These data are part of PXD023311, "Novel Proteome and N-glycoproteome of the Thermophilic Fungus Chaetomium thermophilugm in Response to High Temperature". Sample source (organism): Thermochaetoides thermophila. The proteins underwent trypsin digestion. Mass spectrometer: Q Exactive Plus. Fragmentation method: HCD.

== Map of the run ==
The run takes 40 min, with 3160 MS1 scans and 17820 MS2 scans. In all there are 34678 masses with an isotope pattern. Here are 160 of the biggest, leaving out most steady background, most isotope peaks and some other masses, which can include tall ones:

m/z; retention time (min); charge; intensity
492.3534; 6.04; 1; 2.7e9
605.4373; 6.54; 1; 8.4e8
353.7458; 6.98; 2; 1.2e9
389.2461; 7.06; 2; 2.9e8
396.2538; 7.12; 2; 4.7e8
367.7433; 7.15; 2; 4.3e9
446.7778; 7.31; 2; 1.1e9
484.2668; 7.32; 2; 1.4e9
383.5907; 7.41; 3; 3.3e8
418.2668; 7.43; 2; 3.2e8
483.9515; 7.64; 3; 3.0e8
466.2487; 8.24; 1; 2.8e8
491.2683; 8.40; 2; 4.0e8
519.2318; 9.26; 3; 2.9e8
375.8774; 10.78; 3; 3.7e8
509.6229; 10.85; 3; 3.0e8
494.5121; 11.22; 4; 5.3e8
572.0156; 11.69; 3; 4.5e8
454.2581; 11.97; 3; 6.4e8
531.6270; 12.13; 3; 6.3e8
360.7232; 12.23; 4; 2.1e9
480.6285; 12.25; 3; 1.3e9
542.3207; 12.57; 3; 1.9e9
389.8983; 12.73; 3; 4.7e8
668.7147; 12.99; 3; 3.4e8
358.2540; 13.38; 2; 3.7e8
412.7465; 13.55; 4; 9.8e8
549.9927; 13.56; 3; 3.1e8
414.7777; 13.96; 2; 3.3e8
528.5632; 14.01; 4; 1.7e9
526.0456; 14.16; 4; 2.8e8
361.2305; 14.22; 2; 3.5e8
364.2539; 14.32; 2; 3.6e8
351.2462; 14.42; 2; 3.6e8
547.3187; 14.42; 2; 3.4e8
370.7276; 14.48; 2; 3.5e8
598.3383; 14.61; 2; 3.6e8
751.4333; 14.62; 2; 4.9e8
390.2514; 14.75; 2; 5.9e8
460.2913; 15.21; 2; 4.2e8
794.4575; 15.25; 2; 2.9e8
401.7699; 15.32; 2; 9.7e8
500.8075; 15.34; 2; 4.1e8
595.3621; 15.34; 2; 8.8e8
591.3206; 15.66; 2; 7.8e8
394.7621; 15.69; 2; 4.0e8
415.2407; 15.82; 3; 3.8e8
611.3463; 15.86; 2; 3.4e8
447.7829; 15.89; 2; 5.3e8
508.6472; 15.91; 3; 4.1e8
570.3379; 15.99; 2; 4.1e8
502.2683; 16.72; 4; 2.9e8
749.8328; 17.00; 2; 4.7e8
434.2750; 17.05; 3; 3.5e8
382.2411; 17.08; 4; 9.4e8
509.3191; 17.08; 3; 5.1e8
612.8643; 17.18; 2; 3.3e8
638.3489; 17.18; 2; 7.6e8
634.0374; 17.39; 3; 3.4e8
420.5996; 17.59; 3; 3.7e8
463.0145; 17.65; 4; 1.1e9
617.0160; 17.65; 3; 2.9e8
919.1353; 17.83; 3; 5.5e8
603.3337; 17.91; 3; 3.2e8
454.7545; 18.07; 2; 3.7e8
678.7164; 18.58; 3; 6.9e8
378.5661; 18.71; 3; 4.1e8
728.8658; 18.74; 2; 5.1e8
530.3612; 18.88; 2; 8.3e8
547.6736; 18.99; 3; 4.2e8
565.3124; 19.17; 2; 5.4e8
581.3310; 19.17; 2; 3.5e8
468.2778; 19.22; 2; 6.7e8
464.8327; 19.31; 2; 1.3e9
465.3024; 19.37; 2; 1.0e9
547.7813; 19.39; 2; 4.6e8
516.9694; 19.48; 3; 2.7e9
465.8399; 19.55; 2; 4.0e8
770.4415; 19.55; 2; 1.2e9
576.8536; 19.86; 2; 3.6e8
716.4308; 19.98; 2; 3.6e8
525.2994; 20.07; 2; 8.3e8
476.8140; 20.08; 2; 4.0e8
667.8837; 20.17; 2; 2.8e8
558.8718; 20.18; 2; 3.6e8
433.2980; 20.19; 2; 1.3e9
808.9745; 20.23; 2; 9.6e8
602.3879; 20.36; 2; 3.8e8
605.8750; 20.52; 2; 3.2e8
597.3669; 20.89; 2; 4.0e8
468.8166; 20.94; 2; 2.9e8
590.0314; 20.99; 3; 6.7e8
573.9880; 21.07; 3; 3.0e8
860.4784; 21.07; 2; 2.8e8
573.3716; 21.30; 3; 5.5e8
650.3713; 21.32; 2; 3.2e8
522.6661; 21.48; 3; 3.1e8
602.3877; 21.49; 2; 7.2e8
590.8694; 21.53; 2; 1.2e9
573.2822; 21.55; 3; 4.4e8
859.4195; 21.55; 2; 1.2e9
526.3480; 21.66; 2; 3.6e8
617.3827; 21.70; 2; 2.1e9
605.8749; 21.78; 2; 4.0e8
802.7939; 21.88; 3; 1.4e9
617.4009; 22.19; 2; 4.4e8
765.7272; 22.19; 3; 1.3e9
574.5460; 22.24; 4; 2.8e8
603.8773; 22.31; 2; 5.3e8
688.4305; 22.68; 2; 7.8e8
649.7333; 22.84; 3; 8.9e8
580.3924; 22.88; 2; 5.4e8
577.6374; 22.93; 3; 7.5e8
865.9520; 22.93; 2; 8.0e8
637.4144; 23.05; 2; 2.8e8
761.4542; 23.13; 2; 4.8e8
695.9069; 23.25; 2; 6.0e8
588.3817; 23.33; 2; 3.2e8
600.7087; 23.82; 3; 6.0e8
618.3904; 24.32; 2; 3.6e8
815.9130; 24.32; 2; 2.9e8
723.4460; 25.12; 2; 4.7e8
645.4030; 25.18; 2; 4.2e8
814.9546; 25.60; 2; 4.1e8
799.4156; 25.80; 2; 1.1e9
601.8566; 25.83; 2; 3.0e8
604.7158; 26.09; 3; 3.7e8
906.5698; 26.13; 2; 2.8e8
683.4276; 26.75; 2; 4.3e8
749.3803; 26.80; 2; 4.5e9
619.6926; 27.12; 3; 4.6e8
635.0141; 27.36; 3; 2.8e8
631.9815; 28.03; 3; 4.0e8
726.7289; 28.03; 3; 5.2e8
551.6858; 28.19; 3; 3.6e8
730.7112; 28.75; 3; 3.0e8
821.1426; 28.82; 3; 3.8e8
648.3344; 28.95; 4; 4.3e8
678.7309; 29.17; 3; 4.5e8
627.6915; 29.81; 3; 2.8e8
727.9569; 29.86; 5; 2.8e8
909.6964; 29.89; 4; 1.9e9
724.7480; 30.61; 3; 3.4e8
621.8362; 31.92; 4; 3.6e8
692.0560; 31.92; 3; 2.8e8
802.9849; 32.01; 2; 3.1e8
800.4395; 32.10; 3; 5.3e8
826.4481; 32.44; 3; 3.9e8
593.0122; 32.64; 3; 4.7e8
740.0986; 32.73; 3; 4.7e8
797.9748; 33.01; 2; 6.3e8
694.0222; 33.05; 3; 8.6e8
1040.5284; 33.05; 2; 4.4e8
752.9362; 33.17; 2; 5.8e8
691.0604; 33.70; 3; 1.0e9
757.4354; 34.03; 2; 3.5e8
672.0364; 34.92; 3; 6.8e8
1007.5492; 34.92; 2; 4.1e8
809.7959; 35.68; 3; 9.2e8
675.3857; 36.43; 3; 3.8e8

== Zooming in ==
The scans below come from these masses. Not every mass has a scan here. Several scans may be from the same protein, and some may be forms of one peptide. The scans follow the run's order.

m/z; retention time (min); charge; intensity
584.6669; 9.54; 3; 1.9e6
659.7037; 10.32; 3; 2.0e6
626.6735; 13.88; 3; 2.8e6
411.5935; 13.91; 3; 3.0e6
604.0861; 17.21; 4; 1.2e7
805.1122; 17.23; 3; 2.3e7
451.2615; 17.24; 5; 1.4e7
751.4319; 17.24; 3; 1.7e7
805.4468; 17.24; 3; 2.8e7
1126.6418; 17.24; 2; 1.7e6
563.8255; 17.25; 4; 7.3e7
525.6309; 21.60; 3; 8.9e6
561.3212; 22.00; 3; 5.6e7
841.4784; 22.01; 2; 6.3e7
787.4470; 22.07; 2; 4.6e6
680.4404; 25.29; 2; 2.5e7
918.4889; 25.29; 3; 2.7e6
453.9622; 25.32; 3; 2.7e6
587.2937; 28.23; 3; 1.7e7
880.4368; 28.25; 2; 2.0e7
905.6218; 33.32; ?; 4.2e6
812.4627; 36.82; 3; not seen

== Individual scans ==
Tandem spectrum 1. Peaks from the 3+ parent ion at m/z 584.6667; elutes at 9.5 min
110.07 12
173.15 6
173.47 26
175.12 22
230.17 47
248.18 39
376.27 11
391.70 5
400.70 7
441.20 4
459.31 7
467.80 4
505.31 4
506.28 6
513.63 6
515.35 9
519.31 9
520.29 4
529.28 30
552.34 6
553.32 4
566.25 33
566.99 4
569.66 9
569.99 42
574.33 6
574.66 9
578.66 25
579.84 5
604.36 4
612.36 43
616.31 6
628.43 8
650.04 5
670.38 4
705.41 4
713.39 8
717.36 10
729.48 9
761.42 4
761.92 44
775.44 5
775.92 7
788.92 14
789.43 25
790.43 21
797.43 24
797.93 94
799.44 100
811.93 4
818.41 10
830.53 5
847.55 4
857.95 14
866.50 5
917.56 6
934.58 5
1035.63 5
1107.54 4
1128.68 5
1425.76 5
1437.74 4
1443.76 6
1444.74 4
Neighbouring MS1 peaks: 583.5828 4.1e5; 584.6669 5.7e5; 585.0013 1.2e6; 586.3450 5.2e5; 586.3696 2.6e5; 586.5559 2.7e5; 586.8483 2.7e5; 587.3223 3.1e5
Top candidate: [TMT6plex]-PSDSTTSTTIK[TMT6plex]R [almost certain, 99%]
From: Nucleoporin POM152 (POM152, G0SB44, Chaetomium thermophilum)
Matched peaks: 175.12 -> y1 | 847.55 -> y5 | 934.58 -> y6 | 467.80 -> y6++ | 1035.63 -> y7 | 612.36 -> y9++ | 1425.76 -> y11 | 713.39 -> y11++ | 529.28 -> b3 | 616.31 -> b4 | 717.36 -> b5 | 818.41 -> b6 | 1107.54 -> b9 | 789.43 -> b11++ | 515.35 -> y2-NH3 | 628.43 -> y3-NH3 | 729.48 -> y4-NH3 | 830.53 -> y5-NH3 | 917.56 -> y6-NH3 | 578.66 -> precursor-H2O+++ | 230.17 -> tag ion

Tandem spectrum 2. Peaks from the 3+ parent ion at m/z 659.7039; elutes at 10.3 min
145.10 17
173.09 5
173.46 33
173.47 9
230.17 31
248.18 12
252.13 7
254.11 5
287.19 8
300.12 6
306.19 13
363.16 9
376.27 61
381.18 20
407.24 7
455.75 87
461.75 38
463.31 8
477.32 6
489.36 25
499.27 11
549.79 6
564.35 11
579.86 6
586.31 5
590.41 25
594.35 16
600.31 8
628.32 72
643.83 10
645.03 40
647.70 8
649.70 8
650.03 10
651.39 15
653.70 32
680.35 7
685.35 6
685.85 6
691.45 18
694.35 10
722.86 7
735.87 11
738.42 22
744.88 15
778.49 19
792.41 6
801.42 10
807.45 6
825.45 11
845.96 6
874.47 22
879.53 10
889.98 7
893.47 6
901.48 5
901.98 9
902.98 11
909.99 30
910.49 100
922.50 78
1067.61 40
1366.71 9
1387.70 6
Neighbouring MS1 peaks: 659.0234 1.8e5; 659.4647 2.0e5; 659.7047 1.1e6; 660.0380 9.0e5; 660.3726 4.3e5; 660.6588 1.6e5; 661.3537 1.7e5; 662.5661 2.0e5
Top candidate: [TMT6plex]-GPARPSDSTTSTTIK[TMT6plex] [almost certain, 99%]
From: Nucleoporin POM152 (POM152, G0SB44, Chaetomium thermophilum)
Matched peaks: 376.27 -> y1 | 489.36 -> y2 | 590.41 -> y3 | 691.45 -> y4 | 778.49 -> y5 | 879.53 -> y6 | 1067.61 -> y8 | 1366.71 -> y11 | 845.96 -> y14++ | 287.19 -> b1 | 306.19 -> b4++ | 910.49 -> b7 | 455.75 -> b7++ | 499.27 -> b8++ | 549.79 -> b9++ | 600.31 -> b10++ | 643.83 -> b11++ | 1387.70 -> b12 | 694.35 -> b12++ | 744.88 -> b13++ | 801.42 -> b14++ | 594.35 -> b4-NH3 | 893.47 -> b7-NH3 | 685.35 -> b12-H2O++ | 735.87 -> b13-H2O++ | 792.41 -> b14-H2O++ | 653.70 -> precursor-H2O+++ | 300.12 -> internal-PSD | 230.17 -> tag ion | 685.85 -> b12-H2O++ M+1

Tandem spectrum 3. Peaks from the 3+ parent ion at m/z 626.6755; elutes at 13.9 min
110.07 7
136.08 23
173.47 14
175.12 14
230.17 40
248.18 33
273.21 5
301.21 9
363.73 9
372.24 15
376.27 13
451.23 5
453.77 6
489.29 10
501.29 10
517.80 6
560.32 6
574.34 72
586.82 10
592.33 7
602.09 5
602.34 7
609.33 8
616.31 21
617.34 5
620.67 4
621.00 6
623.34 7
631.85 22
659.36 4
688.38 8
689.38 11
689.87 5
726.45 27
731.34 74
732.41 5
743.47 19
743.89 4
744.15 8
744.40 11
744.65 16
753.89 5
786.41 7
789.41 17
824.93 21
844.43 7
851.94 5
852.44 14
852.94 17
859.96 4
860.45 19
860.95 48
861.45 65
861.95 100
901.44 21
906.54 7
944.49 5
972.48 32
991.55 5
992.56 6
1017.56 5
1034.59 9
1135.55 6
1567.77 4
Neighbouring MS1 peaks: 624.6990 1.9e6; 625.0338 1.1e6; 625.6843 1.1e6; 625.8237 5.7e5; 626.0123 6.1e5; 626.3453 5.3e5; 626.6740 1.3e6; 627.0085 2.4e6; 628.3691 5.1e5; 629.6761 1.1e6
Top candidate: [TMT6plex]-AAEDDLGAYPNK[TMT6plex]R [almost certain, 99%]
From: Uncharacterized protein (CTHT_0005410, G0RY48, Chaetomium thermophilum)
Matched peaks: 175.12 -> y1 | 743.47 -> y4 | 906.54 -> y5 | 453.77 -> y5++ | 489.29 -> y6++ | 1034.59 -> y7 | 517.80 -> y7++ | 574.34 -> y8++ | 631.85 -> y9++ | 753.89 -> y11++ | 789.41 -> y12++ | 301.21 -> b1 | 372.24 -> b2 | 501.29 -> b3 | 616.31 -> b4 | 731.34 -> b5 | 901.44 -> b7 | 972.48 -> b8 | 1135.55 -> b9 | 852.44 -> b12++ | 726.45 -> y4-NH3 | 363.73 -> y4-NH3++ | 1017.56 -> y7-NH3 | 623.34 -> y9-NH3++ | 273.21 -> a1 | 620.67 -> precursor-H2O+++ | 621.00 -> precursor-NH3+++ | 136.08 -> Imm-Y | 230.17 -> tag ion | 852.94 -> b12++ M+1

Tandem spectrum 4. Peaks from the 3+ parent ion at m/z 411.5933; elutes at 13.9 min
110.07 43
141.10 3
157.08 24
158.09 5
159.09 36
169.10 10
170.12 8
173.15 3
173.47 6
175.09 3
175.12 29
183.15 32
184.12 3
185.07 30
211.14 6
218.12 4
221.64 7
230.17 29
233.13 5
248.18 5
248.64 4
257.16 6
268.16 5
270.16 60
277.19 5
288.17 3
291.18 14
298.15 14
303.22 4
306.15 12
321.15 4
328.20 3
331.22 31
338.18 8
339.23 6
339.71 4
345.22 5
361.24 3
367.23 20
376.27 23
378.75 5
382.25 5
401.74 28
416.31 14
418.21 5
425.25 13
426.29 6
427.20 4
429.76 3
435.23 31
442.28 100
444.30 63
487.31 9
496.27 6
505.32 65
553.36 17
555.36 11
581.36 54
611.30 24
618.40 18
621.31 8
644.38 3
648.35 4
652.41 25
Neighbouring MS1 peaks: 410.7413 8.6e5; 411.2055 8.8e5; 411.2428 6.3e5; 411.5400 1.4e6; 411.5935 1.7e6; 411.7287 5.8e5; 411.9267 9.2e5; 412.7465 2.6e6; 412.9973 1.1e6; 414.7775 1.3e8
Top candidate: [TMT6plex]-TIHPLPAVR [almost certain, 99%]
From: Nucleoporin POM152 (POM152, G0SB44, Chaetomium thermophilum)
Matched peaks: 175.12 -> y1 | 345.22 -> y3 | 442.28 -> y4 | 221.64 -> y4++ | 555.36 -> y5 | 652.41 -> y6 | 331.22 -> b1 | 444.30 -> b2 | 581.36 -> b3 | 291.18 -> b3++ | 339.71 -> b4++ | 158.09 -> y1-NH3 | 257.16 -> y2-NH3 | 328.20 -> y3-NH3 | 425.25 -> y4-NH3 | 426.29 -> b2-H2O | 303.22 -> a1 | 416.31 -> a2 | 553.36 -> a3 | 141.10 -> internal-PA-CO | 169.10 -> internal-PA | 183.15 -> internal-PL-CO | 211.14 -> internal-PL | 268.16 -> internal-PAV | 110.07 -> Imm-H | 230.17 -> tag ion

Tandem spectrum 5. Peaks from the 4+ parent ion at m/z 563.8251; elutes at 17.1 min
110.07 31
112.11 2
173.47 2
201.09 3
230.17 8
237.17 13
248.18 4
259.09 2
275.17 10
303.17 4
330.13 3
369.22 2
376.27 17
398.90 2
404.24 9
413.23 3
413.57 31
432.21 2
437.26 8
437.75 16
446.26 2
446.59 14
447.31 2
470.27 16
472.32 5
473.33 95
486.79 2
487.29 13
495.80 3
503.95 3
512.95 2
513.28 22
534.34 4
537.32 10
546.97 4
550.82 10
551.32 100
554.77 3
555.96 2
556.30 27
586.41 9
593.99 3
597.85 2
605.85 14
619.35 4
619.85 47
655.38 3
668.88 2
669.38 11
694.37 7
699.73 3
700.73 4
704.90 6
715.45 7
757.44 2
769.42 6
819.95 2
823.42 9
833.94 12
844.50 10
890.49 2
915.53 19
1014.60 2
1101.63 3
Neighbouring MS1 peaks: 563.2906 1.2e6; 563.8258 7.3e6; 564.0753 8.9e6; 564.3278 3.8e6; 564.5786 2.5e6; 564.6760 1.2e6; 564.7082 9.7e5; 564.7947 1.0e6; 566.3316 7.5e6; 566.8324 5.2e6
Top candidate: [TMT6plex]-GDK[TMT6plex]DVQHVAEELPK[TMT6plex] [almost certain, 99%]
From: Tryptophan synthase (CTHT_0000630, G0RYU7, Chaetomium thermophilum)
Matched peaks: 376.27 -> y1 | 473.33 -> y2 | 237.17 -> y2++ | 586.41 -> y3 | 715.45 -> y4 | 844.50 -> y5 | 915.53 -> y6 | 1014.60 -> y7 | 437.75 -> b4++ | 487.29 -> b5++ | 1101.63 -> b6 | 551.32 -> b6++ | 619.85 -> b7++ | 413.57 -> b7+++ | 669.38 -> b8++ | 446.59 -> b8+++ | 704.90 -> b9++ | 470.27 -> b9+++ | 769.42 -> b10++ | 513.28 -> b10+++ | 833.94 -> b11++ | 556.30 -> b11+++ | 890.49 -> b12++ | 593.99 -> b12+++ | 201.09 -> internal-AE | 259.09 -> internal-EE | 330.13 -> internal-AEE | 110.07 -> Imm-H | 230.17 -> tag ion

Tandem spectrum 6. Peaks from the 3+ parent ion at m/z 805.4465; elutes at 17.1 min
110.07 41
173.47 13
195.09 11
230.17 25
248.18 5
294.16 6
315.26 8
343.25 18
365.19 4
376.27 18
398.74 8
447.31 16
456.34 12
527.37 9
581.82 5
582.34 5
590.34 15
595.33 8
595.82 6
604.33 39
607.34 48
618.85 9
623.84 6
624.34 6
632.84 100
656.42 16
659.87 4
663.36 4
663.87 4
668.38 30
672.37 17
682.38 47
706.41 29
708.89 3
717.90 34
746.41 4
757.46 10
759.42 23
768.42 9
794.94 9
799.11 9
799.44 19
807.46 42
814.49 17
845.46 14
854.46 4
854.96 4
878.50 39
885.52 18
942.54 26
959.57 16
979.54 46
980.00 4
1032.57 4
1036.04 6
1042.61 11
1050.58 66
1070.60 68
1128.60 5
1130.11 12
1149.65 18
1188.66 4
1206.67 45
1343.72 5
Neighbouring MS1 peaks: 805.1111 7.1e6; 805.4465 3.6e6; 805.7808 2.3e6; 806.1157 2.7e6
Top candidate: [TMT6plex]-IIAETGAGQHGVATATVC[Carbamidomethyl]AK[TMT6plex] isolated at M+1 [almost certain, 99%]
From: Tryptophan synthase (CTHT_0000630, G0RYU7, Chaetomium thermophilum)
Matched peaks: 376.27 -> y1 | 447.31 -> y2 | 607.34 -> y3 | 706.41 -> y4 | 807.46 -> y5 | 878.50 -> y6 | 979.54 -> y7 | 1050.58 -> y8 | 1149.65 -> y9 | 1206.67 -> y10 | 1343.72 -> y11 | 672.37 -> y11++ | 1036.04 -> y19++ | 343.25 -> b1 | 456.34 -> b2 | 527.37 -> b3 | 656.42 -> b4 | 757.46 -> b5 | 814.49 -> b6 | 885.52 -> b7 | 942.54 -> b8 | 1070.60 -> b9 | 604.33 -> b10++ | 632.84 -> b11++ | 682.38 -> b12++ | 717.90 -> b13++ | 768.42 -> b14++ | 854.46 -> b16++ | 1032.57 -> y8-H2O | 1188.66 -> y10-H2O | 663.36 -> y11-H2O++ | 595.33 -> b10-H2O++ | 595.82 -> b10-NH3++ | 623.84 -> b11-H2O++ | 624.34 -> b11-NH3++ | 708.89 -> b13-H2O++ | 759.42 -> b14-H2O++ | 794.94 -> b15-H2O++ | 845.46 -> b16-H2O++ | 315.26 -> a1 | 1042.61 -> a9 | 799.11 -> precursor-H2O+++ | 799.44 -> precursor-NH3+++ | 195.09 -> internal-HG | 294.16 -> internal-HGV | 365.19 -> internal-HGVA | 110.07 -> Imm-H | 230.17 -> tag ion | 663.87 -> y11-H2O++ M+1 | 854.96 -> b16++ M+1

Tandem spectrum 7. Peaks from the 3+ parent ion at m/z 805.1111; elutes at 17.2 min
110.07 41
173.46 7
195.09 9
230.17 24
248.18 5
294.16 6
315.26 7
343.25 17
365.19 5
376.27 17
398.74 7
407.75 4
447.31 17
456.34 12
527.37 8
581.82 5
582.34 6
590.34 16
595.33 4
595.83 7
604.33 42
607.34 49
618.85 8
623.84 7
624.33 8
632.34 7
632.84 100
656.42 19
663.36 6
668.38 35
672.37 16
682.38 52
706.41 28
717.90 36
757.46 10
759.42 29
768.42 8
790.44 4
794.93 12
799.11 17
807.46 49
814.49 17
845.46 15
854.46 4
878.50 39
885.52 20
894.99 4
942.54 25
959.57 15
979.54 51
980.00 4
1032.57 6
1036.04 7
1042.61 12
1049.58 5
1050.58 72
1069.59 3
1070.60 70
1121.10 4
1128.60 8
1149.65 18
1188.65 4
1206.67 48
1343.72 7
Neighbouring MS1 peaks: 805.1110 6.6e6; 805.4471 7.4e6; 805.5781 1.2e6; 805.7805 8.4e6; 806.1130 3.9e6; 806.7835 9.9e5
Top candidate: [TMT6plex]-IIAETGAGQHGVATATVC[Carbamidomethyl]AK[TMT6plex] [almost certain, 99%]
From: Tryptophan synthase (CTHT_0000630, G0RYU7, Chaetomium thermophilum)
Matched peaks: 376.27 -> y1 | 447.31 -> y2 | 607.34 -> y3 | 706.41 -> y4 | 807.46 -> y5 | 878.50 -> y6 | 979.54 -> y7 | 1050.58 -> y8 | 1149.65 -> y9 | 1206.67 -> y10 | 1343.72 -> y11 | 672.37 -> y11++ | 1036.04 -> y19++ | 343.25 -> b1 | 456.34 -> b2 | 527.37 -> b3 | 656.42 -> b4 | 757.46 -> b5 | 814.49 -> b6 | 885.52 -> b7 | 942.54 -> b8 | 1070.60 -> b9 | 604.33 -> b10++ | 632.84 -> b11++ | 682.38 -> b12++ | 717.90 -> b13++ | 768.42 -> b14++ | 854.46 -> b16++ | 1032.57 -> y8-H2O | 1188.65 -> y10-H2O | 663.36 -> y11-H2O++ | 595.33 -> b10-H2O++ | 595.83 -> b10-NH3++ | 623.84 -> b11-H2O++ | 624.33 -> b11-NH3++ | 759.42 -> b14-H2O++ | 794.93 -> b15-H2O++ | 845.46 -> b16-H2O++ | 894.99 -> b17-H2O++ | 315.26 -> a1 | 1042.61 -> a9 | 799.11 -> precursor-H2O+++ | 195.09 -> internal-HG | 294.16 -> internal-HGV | 365.19 -> internal-HGVA | 110.07 -> Imm-H | 230.17 -> tag ion

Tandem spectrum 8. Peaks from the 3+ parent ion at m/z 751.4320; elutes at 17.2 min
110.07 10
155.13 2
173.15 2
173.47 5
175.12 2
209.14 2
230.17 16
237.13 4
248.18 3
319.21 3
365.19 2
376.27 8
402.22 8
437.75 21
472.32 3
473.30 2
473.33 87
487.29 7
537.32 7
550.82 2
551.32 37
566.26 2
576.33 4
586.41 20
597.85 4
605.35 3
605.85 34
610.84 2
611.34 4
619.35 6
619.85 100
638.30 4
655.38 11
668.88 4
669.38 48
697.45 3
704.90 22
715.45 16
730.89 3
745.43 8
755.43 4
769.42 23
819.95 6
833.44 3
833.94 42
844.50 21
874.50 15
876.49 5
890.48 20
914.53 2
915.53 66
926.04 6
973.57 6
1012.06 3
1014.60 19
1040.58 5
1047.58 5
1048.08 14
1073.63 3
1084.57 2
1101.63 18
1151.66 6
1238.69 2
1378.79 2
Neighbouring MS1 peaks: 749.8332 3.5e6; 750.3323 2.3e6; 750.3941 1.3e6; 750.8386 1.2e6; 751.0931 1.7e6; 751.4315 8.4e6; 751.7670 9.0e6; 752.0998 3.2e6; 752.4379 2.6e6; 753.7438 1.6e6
The same neutral mass as scan 5, in a different charge state and at about the same time. Recurring here: that scan's b12++, y1, y2, y3, y4, y5, y6 and y7.
Top candidate: [TMT6plex]-GDK[TMT6plex]DVQHVAEELPK[TMT6plex] [almost certain, 99%]
From: Tryptophan synthase (CTHT_0000630, G0RYU7, Chaetomium thermophilum)
Matched peaks: 376.27 -> y1 | 473.33 -> y2 | 586.41 -> y3 | 715.45 -> y4 | 844.50 -> y5 | 915.53 -> y6 | 1014.60 -> y7 | 1151.66 -> y8 | 576.33 -> y8++ | 1378.79 -> y10 | 926.04 -> y12++ | 402.22 -> b2 | 874.50 -> b4 | 437.75 -> b4++ | 973.57 -> b5 | 487.29 -> b5++ | 1101.63 -> b6 | 551.32 -> b6++ | 1238.69 -> b7 | 619.85 -> b7++ | 669.38 -> b8++ | 704.90 -> b9++ | 769.42 -> b10++ | 833.94 -> b11++ | 890.48 -> b12++ | 697.45 -> y4-H2O | 610.84 -> b7-H2O++ | 611.34 -> b7-NH3++ | 1073.63 -> a6 | 745.43 -> precursor-H2O+++ | 209.14 -> internal-HV-CO | 237.13 -> internal-HV | 365.19 -> internal-VQH | 473.30 -> internal-DK[TMT6plex] | 110.07 -> Imm-H | 230.17 -> tag ion

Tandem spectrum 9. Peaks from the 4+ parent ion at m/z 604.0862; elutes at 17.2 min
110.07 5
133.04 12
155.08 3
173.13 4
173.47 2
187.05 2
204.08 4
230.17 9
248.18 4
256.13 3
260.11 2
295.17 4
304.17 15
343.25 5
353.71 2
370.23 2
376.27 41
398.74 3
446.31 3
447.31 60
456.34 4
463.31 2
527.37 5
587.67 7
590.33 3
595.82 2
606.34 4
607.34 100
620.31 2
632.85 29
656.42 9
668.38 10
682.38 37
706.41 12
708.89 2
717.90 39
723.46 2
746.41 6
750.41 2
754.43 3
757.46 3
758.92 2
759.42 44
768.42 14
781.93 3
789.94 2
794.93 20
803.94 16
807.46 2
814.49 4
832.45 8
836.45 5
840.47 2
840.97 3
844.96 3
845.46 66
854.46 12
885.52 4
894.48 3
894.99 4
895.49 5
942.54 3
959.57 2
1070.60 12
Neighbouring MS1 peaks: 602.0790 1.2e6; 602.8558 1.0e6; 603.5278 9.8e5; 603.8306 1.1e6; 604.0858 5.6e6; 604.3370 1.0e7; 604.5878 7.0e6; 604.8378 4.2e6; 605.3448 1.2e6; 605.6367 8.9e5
The same neutral mass as scan 7, in a different charge state and at about the same time. Recurring here: scan 7's b13++, b14++, b16++, y1, y2, y3, y4 and y5.
Top candidate: [TMT6plex]-IIAETGAGQHGVATATVC[Carbamidomethyl]AK[TMT6plex] [almost certain, 99%]
From: Tryptophan synthase (CTHT_0000630, G0RYU7, Chaetomium thermophilum)
Matched peaks: 376.27 -> y1 | 447.31 -> y2 | 607.34 -> y3 | 304.17 -> y3++ | 706.41 -> y4 | 353.71 -> y4++ | 807.46 -> y5 | 343.25 -> b1 | 456.34 -> b2 | 527.37 -> b3 | 656.42 -> b4 | 757.46 -> b5 | 814.49 -> b6 | 885.52 -> b7 | 942.54 -> b8 | 1070.60 -> b9 | 632.85 -> b11++ | 682.38 -> b12++ | 717.90 -> b13++ | 768.42 -> b14++ | 803.94 -> b15++ | 854.46 -> b16++ | 595.82 -> b10-NH3++ | 708.89 -> b13-H2O++ | 759.42 -> b14-H2O++ | 794.93 -> b15-H2O++ | 845.46 -> b16-H2O++ | 894.99 -> b17-H2O++ | 895.49 -> b17-NH3++ | 260.11 -> internal-VC[Carbamidomethyl] | 110.07 -> Imm-H | 133.04 -> Imm-C(cam) | 230.17 -> tag ion

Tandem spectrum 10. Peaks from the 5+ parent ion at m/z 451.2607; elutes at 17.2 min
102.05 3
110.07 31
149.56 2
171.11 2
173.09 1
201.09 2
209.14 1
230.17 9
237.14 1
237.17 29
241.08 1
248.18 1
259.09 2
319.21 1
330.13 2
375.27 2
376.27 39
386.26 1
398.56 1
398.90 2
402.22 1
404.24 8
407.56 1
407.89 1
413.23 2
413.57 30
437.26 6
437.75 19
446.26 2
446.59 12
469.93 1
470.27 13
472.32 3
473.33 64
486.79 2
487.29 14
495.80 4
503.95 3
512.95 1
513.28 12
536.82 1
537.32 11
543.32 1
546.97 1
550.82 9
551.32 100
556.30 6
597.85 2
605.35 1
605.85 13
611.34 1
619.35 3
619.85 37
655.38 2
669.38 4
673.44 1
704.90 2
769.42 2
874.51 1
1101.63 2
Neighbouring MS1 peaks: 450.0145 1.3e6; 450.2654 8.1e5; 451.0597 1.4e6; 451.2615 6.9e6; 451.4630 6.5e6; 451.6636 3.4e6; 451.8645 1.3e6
Same neutral mass as scan 5, at another charge and at about the same time. Recurring here: scan 5's b9++, b9+++, b10++, b10+++, b11+++, y1, y2 and y2++.
Top candidate: [TMT6plex]-GDK[TMT6plex]DVQHVAEELPK[TMT6plex] [almost certain, 99%]
From: Tryptophan synthase (CTHT_0000630, G0RYU7, Chaetomium thermophilum)
Matched peaks: 376.27 -> y1 | 473.33 -> y2 | 237.17 -> y2++ | 402.22 -> b2 | 874.51 -> b4 | 437.75 -> b4++ | 487.29 -> b5++ | 1101.63 -> b6 | 551.32 -> b6++ | 619.85 -> b7++ | 413.57 -> b7+++ | 669.38 -> b8++ | 446.59 -> b8+++ | 704.90 -> b9++ | 470.27 -> b9+++ | 769.42 -> b10++ | 513.28 -> b10+++ | 556.30 -> b11+++ | 611.34 -> b7-NH3++ | 171.11 -> internal-VA | 173.09 -> internal-AE-CO | 201.09 -> internal-AE | 209.14 -> internal-HV-CO | 237.14 -> internal-HV | 241.08 -> internal-EE-H2O | 259.09 -> internal-EE | 330.13 -> internal-AEE | 102.05 -> Imm-E | 110.07 -> Imm-H | 230.17 -> tag ion

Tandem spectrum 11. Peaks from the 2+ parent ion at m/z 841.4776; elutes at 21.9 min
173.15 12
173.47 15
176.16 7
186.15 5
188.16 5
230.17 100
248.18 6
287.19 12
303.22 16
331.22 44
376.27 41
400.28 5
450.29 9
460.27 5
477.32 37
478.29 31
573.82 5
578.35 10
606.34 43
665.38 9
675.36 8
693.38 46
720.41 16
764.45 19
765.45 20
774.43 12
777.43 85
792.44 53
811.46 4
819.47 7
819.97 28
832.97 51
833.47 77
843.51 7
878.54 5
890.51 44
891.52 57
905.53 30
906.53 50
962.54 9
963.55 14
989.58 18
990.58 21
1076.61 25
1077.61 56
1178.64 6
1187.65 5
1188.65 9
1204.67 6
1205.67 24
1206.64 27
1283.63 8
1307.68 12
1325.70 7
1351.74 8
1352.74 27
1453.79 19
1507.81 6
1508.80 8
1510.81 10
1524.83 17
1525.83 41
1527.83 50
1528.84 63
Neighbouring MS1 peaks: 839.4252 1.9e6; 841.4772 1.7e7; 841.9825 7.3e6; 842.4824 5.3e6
Top candidate: [TMT6plex]-TFQSVIGNETK[TMT6plex] [almost certain, 99%]
From: Tryptophan synthase (CTHT_0000630, G0RYU7, Chaetomium thermophilum)
Matched peaks: 376.27 -> y1 | 477.32 -> y2 | 720.41 -> y4 | 777.43 -> y5 | 890.51 -> y6 | 989.58 -> y7 | 1204.67 -> y9 | 1351.74 -> y10 | 331.22 -> b1 | 478.29 -> b2 | 606.34 -> b3 | 693.38 -> b4 | 792.44 -> b5 | 905.53 -> b6 | 962.54 -> b7 | 1187.65 -> y9-NH3 | 460.27 -> b2-H2O | 675.36 -> b4-H2O | 774.43 -> b5-H2O | 303.22 -> a1 | 450.29 -> a2 | 578.35 -> a3 | 665.38 -> a4 | 764.45 -> a5 | 230.17 -> tag ion | 990.58 -> y7 M+1

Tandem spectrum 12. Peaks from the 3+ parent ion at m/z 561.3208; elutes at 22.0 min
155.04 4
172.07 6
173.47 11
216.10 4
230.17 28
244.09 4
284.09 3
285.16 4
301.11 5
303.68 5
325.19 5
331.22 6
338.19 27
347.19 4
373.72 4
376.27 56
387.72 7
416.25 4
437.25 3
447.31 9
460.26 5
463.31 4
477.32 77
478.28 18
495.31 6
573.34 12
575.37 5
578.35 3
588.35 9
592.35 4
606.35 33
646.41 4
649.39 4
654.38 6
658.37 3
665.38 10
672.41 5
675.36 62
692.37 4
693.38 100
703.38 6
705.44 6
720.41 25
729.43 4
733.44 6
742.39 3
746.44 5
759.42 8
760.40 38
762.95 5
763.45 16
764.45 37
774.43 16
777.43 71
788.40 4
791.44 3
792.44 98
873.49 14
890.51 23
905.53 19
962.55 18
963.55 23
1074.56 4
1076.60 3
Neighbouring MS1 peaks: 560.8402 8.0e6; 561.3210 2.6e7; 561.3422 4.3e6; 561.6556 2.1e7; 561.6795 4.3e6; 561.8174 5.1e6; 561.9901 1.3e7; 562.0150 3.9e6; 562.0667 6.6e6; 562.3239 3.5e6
Same neutral mass as scan 11, at another charge and at about the same time. Recurring here: scan 11's b5, b6, b7, y1, y2, y4, y5 and y6.
Top candidate: [TMT6plex]-TFQSVIGNETK[TMT6plex] [almost certain, 99%]
From: Tryptophan synthase (CTHT_0000630, G0RYU7, Chaetomium thermophilum)
Matched peaks: 376.27 -> y1 | 477.32 -> y2 | 720.41 -> y4 | 777.43 -> y5 | 890.51 -> y6 | 331.22 -> b1 | 478.28 -> b2 | 606.35 -> b3 | 693.38 -> b4 | 792.44 -> b5 | 905.53 -> b6 | 962.55 -> b7 | 1076.60 -> b8 | 588.35 -> y3-H2O | 703.38 -> y4-NH3 | 759.42 -> y5-H2O | 760.40 -> y5-NH3 | 873.49 -> y6-NH3 | 437.25 -> y6-NH3++ | 675.36 -> b4-H2O | 774.43 -> b5-H2O | 578.35 -> a3 | 665.38 -> a4 | 764.45 -> a5 | 172.07 -> internal-GN | 216.10 -> internal-QS | 244.09 -> internal-NE | 285.16 -> internal-IGN | 301.11 -> internal-GNE | 230.17 -> tag ion

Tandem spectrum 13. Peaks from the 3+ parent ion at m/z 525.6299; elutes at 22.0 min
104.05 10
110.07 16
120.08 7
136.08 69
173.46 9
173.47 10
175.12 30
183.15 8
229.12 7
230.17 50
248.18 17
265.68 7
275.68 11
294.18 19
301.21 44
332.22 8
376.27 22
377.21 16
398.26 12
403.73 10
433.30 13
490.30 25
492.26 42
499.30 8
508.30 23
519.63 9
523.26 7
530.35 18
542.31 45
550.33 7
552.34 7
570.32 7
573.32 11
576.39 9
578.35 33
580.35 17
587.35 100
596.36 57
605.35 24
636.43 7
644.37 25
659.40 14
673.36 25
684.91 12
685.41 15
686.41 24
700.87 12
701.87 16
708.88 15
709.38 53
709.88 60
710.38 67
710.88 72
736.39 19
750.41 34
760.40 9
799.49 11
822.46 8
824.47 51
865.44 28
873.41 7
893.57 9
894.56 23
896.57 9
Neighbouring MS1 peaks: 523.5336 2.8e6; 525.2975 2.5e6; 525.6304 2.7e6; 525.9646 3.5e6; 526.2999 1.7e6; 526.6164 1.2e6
Top candidate: [TMT6plex]-AGQSILMPGTTIR isolated at M+1 [less likely, 35%]; or [TMT6plex]-AGQSILMGPTTIR isolated at M+1 [less likely, 10%]
The peaks leave doubt about the order of one residue pair.
From: Cellular morphogenesis protein (CTHT_0003490, G0RZM5, Chaetomium thermophilum), if the peptide is right
Matched peaks (best match): 175.12 -> y1 | 490.30 -> y4 | 644.37 -> y6 | 301.21 -> b1 | 573.32 -> b4 | 686.41 -> b5 | 799.49 -> b6 | 519.63 -> precursor-NH3+++ | 104.05 -> Imm-M | 230.17 -> tag ion

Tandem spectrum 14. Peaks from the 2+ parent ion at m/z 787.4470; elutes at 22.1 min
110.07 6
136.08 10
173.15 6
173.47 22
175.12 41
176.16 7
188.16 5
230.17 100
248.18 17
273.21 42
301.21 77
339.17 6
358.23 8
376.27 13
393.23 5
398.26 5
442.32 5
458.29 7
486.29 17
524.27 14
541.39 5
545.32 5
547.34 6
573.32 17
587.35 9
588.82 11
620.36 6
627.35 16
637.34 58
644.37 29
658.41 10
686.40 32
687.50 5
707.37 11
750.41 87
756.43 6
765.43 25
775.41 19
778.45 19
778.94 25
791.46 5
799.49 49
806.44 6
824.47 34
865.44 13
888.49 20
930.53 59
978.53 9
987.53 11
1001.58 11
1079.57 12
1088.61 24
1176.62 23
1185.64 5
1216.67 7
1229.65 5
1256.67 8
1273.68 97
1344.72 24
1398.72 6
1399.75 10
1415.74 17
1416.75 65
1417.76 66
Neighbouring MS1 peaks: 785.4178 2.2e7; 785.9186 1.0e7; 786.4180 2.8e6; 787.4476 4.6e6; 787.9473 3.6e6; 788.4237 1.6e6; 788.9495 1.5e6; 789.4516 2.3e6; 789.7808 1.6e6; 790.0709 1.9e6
Top candidate: [TMT6plex]-AGQSILMPGTTIR [almost certain, 99%]
From: Cellular morphogenesis protein (CTHT_0003490, G0RZM5, Chaetomium thermophilum)
Matched peaks: 175.12 -> y1 | 644.37 -> y6 | 775.41 -> y7 | 888.49 -> y8 | 1001.58 -> y9 | 1088.61 -> y10 | 1216.67 -> y11 | 1273.68 -> y12 | 301.21 -> b1 | 358.23 -> b2 | 486.29 -> b3 | 573.32 -> b4 | 686.40 -> b5 | 799.49 -> b6 | 930.53 -> b7 | 1185.64 -> b10 | 627.35 -> y6-NH3 | 1256.67 -> y12-NH3 | 273.21 -> a1 | 458.29 -> a3 | 545.32 -> a4 | 658.41 -> a5 | 778.45 -> precursor-H2O++ | 778.94 -> precursor-NH3++ | 230.17 -> tag ion

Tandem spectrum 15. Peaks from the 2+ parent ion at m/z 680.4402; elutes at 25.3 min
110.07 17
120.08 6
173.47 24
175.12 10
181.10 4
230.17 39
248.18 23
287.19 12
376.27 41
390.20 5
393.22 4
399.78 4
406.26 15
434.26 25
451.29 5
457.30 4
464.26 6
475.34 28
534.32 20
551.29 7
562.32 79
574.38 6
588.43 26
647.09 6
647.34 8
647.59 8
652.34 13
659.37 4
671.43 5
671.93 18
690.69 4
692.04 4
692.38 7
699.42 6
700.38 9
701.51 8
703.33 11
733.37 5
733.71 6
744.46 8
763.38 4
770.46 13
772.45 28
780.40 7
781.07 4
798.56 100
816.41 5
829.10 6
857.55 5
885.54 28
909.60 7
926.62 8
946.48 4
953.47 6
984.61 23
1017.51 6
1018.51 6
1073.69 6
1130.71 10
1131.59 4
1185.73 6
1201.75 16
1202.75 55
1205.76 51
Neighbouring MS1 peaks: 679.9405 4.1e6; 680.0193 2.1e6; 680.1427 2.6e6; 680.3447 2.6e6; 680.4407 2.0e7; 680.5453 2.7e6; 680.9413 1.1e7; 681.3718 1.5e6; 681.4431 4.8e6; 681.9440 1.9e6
Top candidate: [TMT6plex]-GFQPIIVK[TMT6plex] [almost certain, 99%]
From: Nucleoporin POM152 (POM152, G0SB44, Chaetomium thermophilum)
Matched peaks: 376.27 -> y1 | 475.34 -> y2 | 588.43 -> y3 | 701.51 -> y4 | 798.56 -> y5 | 399.78 -> y5++ | 926.62 -> y6 | 1073.69 -> y7 | 287.19 -> b1 | 434.26 -> b2 | 562.32 -> b3 | 659.37 -> b4 | 772.45 -> b5 | 885.54 -> b6 | 984.61 -> b7 | 909.60 -> y6-NH3 | 406.26 -> a2 | 534.32 -> a3 | 744.46 -> a5 | 857.55 -> a6 | 671.43 -> precursor-H2O++ | 671.93 -> precursor-NH3++ | 120.08 -> Imm-F | 230.17 -> tag ion

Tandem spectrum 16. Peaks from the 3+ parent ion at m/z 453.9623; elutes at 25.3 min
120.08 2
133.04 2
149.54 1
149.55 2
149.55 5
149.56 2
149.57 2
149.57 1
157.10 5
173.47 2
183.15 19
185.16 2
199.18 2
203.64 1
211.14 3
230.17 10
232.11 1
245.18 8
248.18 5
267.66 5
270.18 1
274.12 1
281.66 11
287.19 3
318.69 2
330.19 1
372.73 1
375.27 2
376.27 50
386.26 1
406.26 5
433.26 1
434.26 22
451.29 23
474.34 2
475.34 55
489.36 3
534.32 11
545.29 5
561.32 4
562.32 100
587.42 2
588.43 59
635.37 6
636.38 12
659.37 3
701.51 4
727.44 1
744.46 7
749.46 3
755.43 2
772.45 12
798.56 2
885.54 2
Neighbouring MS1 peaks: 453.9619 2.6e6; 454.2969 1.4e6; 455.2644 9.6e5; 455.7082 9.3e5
Same neutral mass as scan 15, in a different charge state and at about the same time. The peaks in common include scan 15's b4, b5, b6, y1, y2, y3, y4 and y5.
Top candidate: [TMT6plex]-GFQPIIVK[TMT6plex] [almost certain, 99%]
From: Nucleoporin POM152 (POM152, G0SB44, Chaetomium thermophilum)
Matched peaks: 376.27 -> y1 | 475.34 -> y2 | 588.43 -> y3 | 701.51 -> y4 | 798.56 -> y5 | 287.19 -> b1 | 434.26 -> b2 | 562.32 -> b3 | 659.37 -> b4 | 772.45 -> b5 | 885.54 -> b6 | 545.29 -> b3-NH3 | 755.43 -> b5-NH3 | 406.26 -> a2 | 534.32 -> a3 | 744.46 -> a5 | 183.15 -> internal-PI-CO | 211.14 -> internal-PI | 120.08 -> Imm-F | 230.17 -> tag ion

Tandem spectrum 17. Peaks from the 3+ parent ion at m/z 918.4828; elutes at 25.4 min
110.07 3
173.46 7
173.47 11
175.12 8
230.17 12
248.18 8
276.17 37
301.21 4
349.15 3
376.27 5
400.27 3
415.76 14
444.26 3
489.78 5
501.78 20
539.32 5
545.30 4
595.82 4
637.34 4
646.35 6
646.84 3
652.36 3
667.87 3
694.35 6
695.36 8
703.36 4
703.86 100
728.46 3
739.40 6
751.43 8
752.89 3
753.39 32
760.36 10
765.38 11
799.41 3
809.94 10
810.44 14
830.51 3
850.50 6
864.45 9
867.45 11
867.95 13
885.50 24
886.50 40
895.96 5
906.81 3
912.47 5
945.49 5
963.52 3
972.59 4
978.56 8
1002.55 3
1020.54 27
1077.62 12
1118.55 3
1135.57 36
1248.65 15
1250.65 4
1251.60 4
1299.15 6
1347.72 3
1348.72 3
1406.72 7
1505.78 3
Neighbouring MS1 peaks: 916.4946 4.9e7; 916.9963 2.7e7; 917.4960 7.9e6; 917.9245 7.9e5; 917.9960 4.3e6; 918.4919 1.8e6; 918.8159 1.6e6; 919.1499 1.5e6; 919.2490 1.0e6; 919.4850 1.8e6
Top candidate: [TMT6plex]-K[TMT6plex]QDGDSTTDVIN[Deamidated]GVVAGVFDTR [almost certain, 99%]
From: Cellular morphogenesis protein (CTHT_0003490, G0RZM5, Chaetomium thermophilum)
Matched peaks: 175.12 -> y1 | 276.17 -> y2 | 694.35 -> y6 | 765.38 -> y7 | 864.45 -> y8 | 963.52 -> y9 | 1020.54 -> y10 | 1135.57 -> y11 | 1248.65 -> y12 | 1347.72 -> y13 | 830.51 -> b3 | 415.76 -> b3++ | 444.26 -> b4++ | 1002.55 -> b5 | 501.78 -> b5++ | 545.30 -> b6++ | 595.82 -> b7++ | 646.35 -> b8++ | 1406.72 -> b9 | 703.86 -> b9++ | 1505.78 -> b10 | 753.39 -> b10++ | 809.94 -> b11++ | 867.45 -> b12++ | 895.96 -> b13++ | 945.49 -> b14++ | 1118.55 -> y11-NH3 | 912.47 -> precursor-H2O+++ | 230.17 -> tag ion | 810.44 -> b11++ M+1 | 867.95 -> b12++ M+1 | 1348.72 -> y13 M+1

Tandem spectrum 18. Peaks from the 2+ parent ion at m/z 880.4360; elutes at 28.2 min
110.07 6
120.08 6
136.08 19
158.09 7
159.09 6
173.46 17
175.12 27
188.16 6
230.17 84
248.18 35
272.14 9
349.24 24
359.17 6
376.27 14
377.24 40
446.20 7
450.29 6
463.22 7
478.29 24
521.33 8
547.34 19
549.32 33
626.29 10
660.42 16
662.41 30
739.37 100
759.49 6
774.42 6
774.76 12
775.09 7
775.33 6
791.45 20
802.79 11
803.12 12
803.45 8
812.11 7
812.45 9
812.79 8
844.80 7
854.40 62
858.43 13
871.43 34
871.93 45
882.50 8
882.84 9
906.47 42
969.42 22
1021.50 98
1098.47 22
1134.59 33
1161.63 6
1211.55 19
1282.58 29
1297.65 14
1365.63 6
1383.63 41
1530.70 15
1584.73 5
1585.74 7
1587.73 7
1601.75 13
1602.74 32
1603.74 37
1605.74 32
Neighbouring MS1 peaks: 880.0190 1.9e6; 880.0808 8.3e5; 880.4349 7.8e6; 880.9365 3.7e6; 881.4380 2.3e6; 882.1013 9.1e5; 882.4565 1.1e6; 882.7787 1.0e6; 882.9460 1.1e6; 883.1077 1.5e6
Top candidate: [TMT6plex]-FTALEDDLYSSNR [almost certain, 99%]
From: Nucleoporin POM152 (POM152, G0SB44, Chaetomium thermophilum)
Matched peaks: 175.12 -> y1 | 463.22 -> y4 | 626.29 -> y5 | 739.37 -> y6 | 854.40 -> y7 | 969.42 -> y8 | 1098.47 -> y9 | 1211.55 -> y10 | 1282.58 -> y11 | 1383.63 -> y12 | 377.24 -> b1 | 478.29 -> b2 | 549.32 -> b3 | 662.41 -> b4 | 791.45 -> b5 | 906.47 -> b6 | 1021.50 -> b7 | 1134.59 -> b8 | 1297.65 -> b9 | 158.09 -> y1-NH3 | 272.14 -> y2-NH3 | 359.17 -> y3-NH3 | 446.20 -> y4-NH3 | 1365.63 -> y12-H2O | 349.24 -> a1 | 450.29 -> a2 | 521.33 -> a3 | 871.43 -> precursor-H2O++ | 871.93 -> precursor-NH3++ | 120.08 -> Imm-F | 136.08 -> Imm-Y | 230.17 -> tag ion

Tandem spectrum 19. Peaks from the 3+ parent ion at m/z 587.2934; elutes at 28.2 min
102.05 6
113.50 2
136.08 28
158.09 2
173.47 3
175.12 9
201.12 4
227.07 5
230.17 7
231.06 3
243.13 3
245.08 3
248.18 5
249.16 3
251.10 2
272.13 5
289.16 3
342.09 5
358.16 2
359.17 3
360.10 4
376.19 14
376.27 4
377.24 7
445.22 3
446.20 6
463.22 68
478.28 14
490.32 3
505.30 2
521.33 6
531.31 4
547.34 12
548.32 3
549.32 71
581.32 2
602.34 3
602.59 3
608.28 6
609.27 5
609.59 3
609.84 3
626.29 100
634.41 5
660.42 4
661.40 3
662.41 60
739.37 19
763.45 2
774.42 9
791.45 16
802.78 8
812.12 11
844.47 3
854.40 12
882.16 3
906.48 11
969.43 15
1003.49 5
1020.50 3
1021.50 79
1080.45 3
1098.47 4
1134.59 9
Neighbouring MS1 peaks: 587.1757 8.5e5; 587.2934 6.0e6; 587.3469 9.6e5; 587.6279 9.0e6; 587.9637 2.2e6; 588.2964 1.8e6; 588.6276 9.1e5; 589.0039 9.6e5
Same neutral mass as scan 18, in a different charge state and at about the same time. Recurring here: scan 18's b8, y1, y4, y5, y6, y7, y8 and y9.
Top candidate: [TMT6plex]-FTALEDDLYSSNR [almost certain, 99%]
From: Nucleoporin POM152 (POM152, G0SB44, Chaetomium thermophilum)
Matched peaks: 175.12 -> y1 | 289.16 -> y2 | 376.19 -> y3 | 463.22 -> y4 | 626.29 -> y5 | 739.37 -> y6 | 854.40 -> y7 | 969.43 -> y8 | 1098.47 -> y9 | 377.24 -> b1 | 478.28 -> b2 | 549.32 -> b3 | 662.41 -> b4 | 791.45 -> b5 | 906.48 -> b6 | 1021.50 -> b7 | 1134.59 -> b8 | 158.09 -> y1-NH3 | 272.13 -> y2-NH3 | 359.17 -> y3-NH3 | 445.22 -> y4-H2O | 446.20 -> y4-NH3 | 608.28 -> y5-H2O | 609.27 -> y5-NH3 | 1080.45 -> y9-H2O | 531.31 -> b3-H2O | 1003.49 -> b7-H2O | 521.33 -> a3 | 634.41 -> a4 | 763.45 -> a5 | 227.07 -> internal-ED-H2O | 231.06 -> internal-DD | 243.13 -> internal-LE | 245.08 -> internal-ED | 251.10 -> internal-YS | 342.09 -> internal-EDD-H2O | 358.16 -> internal-LED | 360.10 -> internal-EDD | 102.05 -> Imm-E | 136.08 -> Imm-Y | 230.17 -> tag ion

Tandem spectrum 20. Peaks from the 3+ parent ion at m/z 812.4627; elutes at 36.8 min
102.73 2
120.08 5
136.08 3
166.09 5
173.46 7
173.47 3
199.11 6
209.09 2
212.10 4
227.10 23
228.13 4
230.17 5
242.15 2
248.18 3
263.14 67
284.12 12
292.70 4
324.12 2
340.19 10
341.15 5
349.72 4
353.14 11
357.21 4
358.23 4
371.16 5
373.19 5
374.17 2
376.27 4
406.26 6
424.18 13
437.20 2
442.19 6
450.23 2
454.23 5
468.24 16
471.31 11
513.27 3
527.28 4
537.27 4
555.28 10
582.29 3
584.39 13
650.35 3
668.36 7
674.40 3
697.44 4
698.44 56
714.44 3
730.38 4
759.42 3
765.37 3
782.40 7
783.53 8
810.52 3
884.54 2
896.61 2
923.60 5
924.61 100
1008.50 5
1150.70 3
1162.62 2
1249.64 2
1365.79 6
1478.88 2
Top candidate: [TMT6plex]-QIINILPEGSAILNPELQPF [almost certain, 99%]
From: Nucleoporin POM152 (POM152, G0SB44, Chaetomium thermophilum)
Matched peaks: 166.09 -> y1 | 263.14 -> y2 | 730.38 -> y6 | 358.23 -> b1 | 471.31 -> b2 | 584.39 -> b3 | 698.44 -> b4 | 924.61 -> b6 | 1150.70 -> b8 | 1365.79 -> b11 | 1478.88 -> b12 | 373.19 -> y3-H2O | 374.17 -> y3-NH3 | 896.61 -> a6 | 199.11 -> internal-PE-CO | 209.09 -> internal-PE-H2O | 212.10 -> internal-NP | 227.10 -> internal-PE | 228.13 -> internal-IN | 242.15 -> internal-LQ | 284.12 -> internal-PEG | 340.19 -> internal-LPE | 341.15 -> internal-NPE | 371.16 -> internal-PEGS | 442.19 -> internal-PEGSA | 454.23 -> internal-LNPE | 468.24 -> internal-PELQ | 555.28 -> internal-PEGSAI | 120.08 -> Imm-F | 230.17 -> tag ion

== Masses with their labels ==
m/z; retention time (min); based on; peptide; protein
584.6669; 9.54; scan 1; [TMT6plex]-PSDSTTSTTIK[TMT6plex]R; POM152
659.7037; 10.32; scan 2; [TMT6plex]-GPARPSDSTTSTTIK[TMT6plex]; POM152
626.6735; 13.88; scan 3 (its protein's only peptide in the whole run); [TMT6plex]-AAEDDLGAYPNK[TMT6plex]R; Uncharacterized protein (G0RY48) (rests on one peptide)
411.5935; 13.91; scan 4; [TMT6plex]-TIHPLPAVR; POM152
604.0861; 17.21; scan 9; [TMT6plex]-IIAETGAGQHGVATATVC[Carbamidomethyl]AK[TMT6plex]; Tryptophan synthase (G0RYU7)
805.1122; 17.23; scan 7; [TMT6plex]-IIAETGAGQHGVATATVC[Carbamidomethyl]AK[TMT6plex]; Tryptophan synthase (G0RYU7)
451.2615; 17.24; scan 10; [TMT6plex]-GDK[TMT6plex]DVQHVAEELPK[TMT6plex]; Tryptophan synthase (G0RYU7)
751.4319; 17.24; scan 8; [TMT6plex]-GDK[TMT6plex]DVQHVAEELPK[TMT6plex]; Tryptophan synthase (G0RYU7)
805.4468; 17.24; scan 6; [TMT6plex]-IIAETGAGQHGVATATVC[Carbamidomethyl]AK[TMT6plex] isolated at M+1; Tryptophan synthase (G0RYU7)
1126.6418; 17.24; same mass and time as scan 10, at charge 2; [TMT6plex]-GDK[TMT6plex]DVQHVAEELPK[TMT6plex]; Tryptophan synthase (G0RYU7)
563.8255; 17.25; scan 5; [TMT6plex]-GDK[TMT6plex]DVQHVAEELPK[TMT6plex]; Tryptophan synthase (G0RYU7)
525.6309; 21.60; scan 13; [TMT6plex]-AGQSILMPGTTIR isolated at M+1 (only a guess); Cellular morphogenesis protein (G0RZM5), if the peptide is right
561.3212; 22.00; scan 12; [TMT6plex]-TFQSVIGNETK[TMT6plex]; Tryptophan synthase (G0RYU7)
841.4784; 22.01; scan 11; [TMT6plex]-TFQSVIGNETK[TMT6plex]; Tryptophan synthase (G0RYU7)
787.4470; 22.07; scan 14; [TMT6plex]-AGQSILMPGTTIR; Cellular morphogenesis protein (G0RZM5)
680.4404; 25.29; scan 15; [TMT6plex]-GFQPIIVK[TMT6plex]; POM152
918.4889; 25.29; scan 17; [TMT6plex]-K[TMT6plex]QDGDSTTDVIN[Deamidated]GVVAGVFDTR; Cellular morphogenesis protein (G0RZM5)
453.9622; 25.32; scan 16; [TMT6plex]-GFQPIIVK[TMT6plex]; POM152
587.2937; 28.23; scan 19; [TMT6plex]-FTALEDDLYSSNR; POM152
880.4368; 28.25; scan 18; [TMT6plex]-FTALEDDLYSSNR; POM152
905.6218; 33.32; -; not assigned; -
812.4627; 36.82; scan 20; [TMT6plex]-QIINILPEGSAILNPELQPF; POM152

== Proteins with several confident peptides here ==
- Scans 1, 2, 4, 15, 16, 18, 19 and 20: 6 peptides of Nucleoporin POM152 (POM152, G0SB44, Chaetomium thermophilum). These scans cover residues 20-35, 189-208, 945-965 and 1158-1166 of its 1270 residues.
- Scans 5, 6, 7, 8, 9, 10, 11 and 12: 3 peptides of Tryptophan synthase (CTHT_0000630, G0RYU7, Chaetomium thermophilum). These scans cover residues 407-426, 504-514 and 680-693 of its 704 residues.
- Scans 14 and 17: 2 peptides of Cellular morphogenesis protein (CTHT_0003490, G0RZM5, Chaetomium thermophilum). These scans cover residues 818-839 and 1078-1090 of its 1247 residues. Scan 13 may belong here too.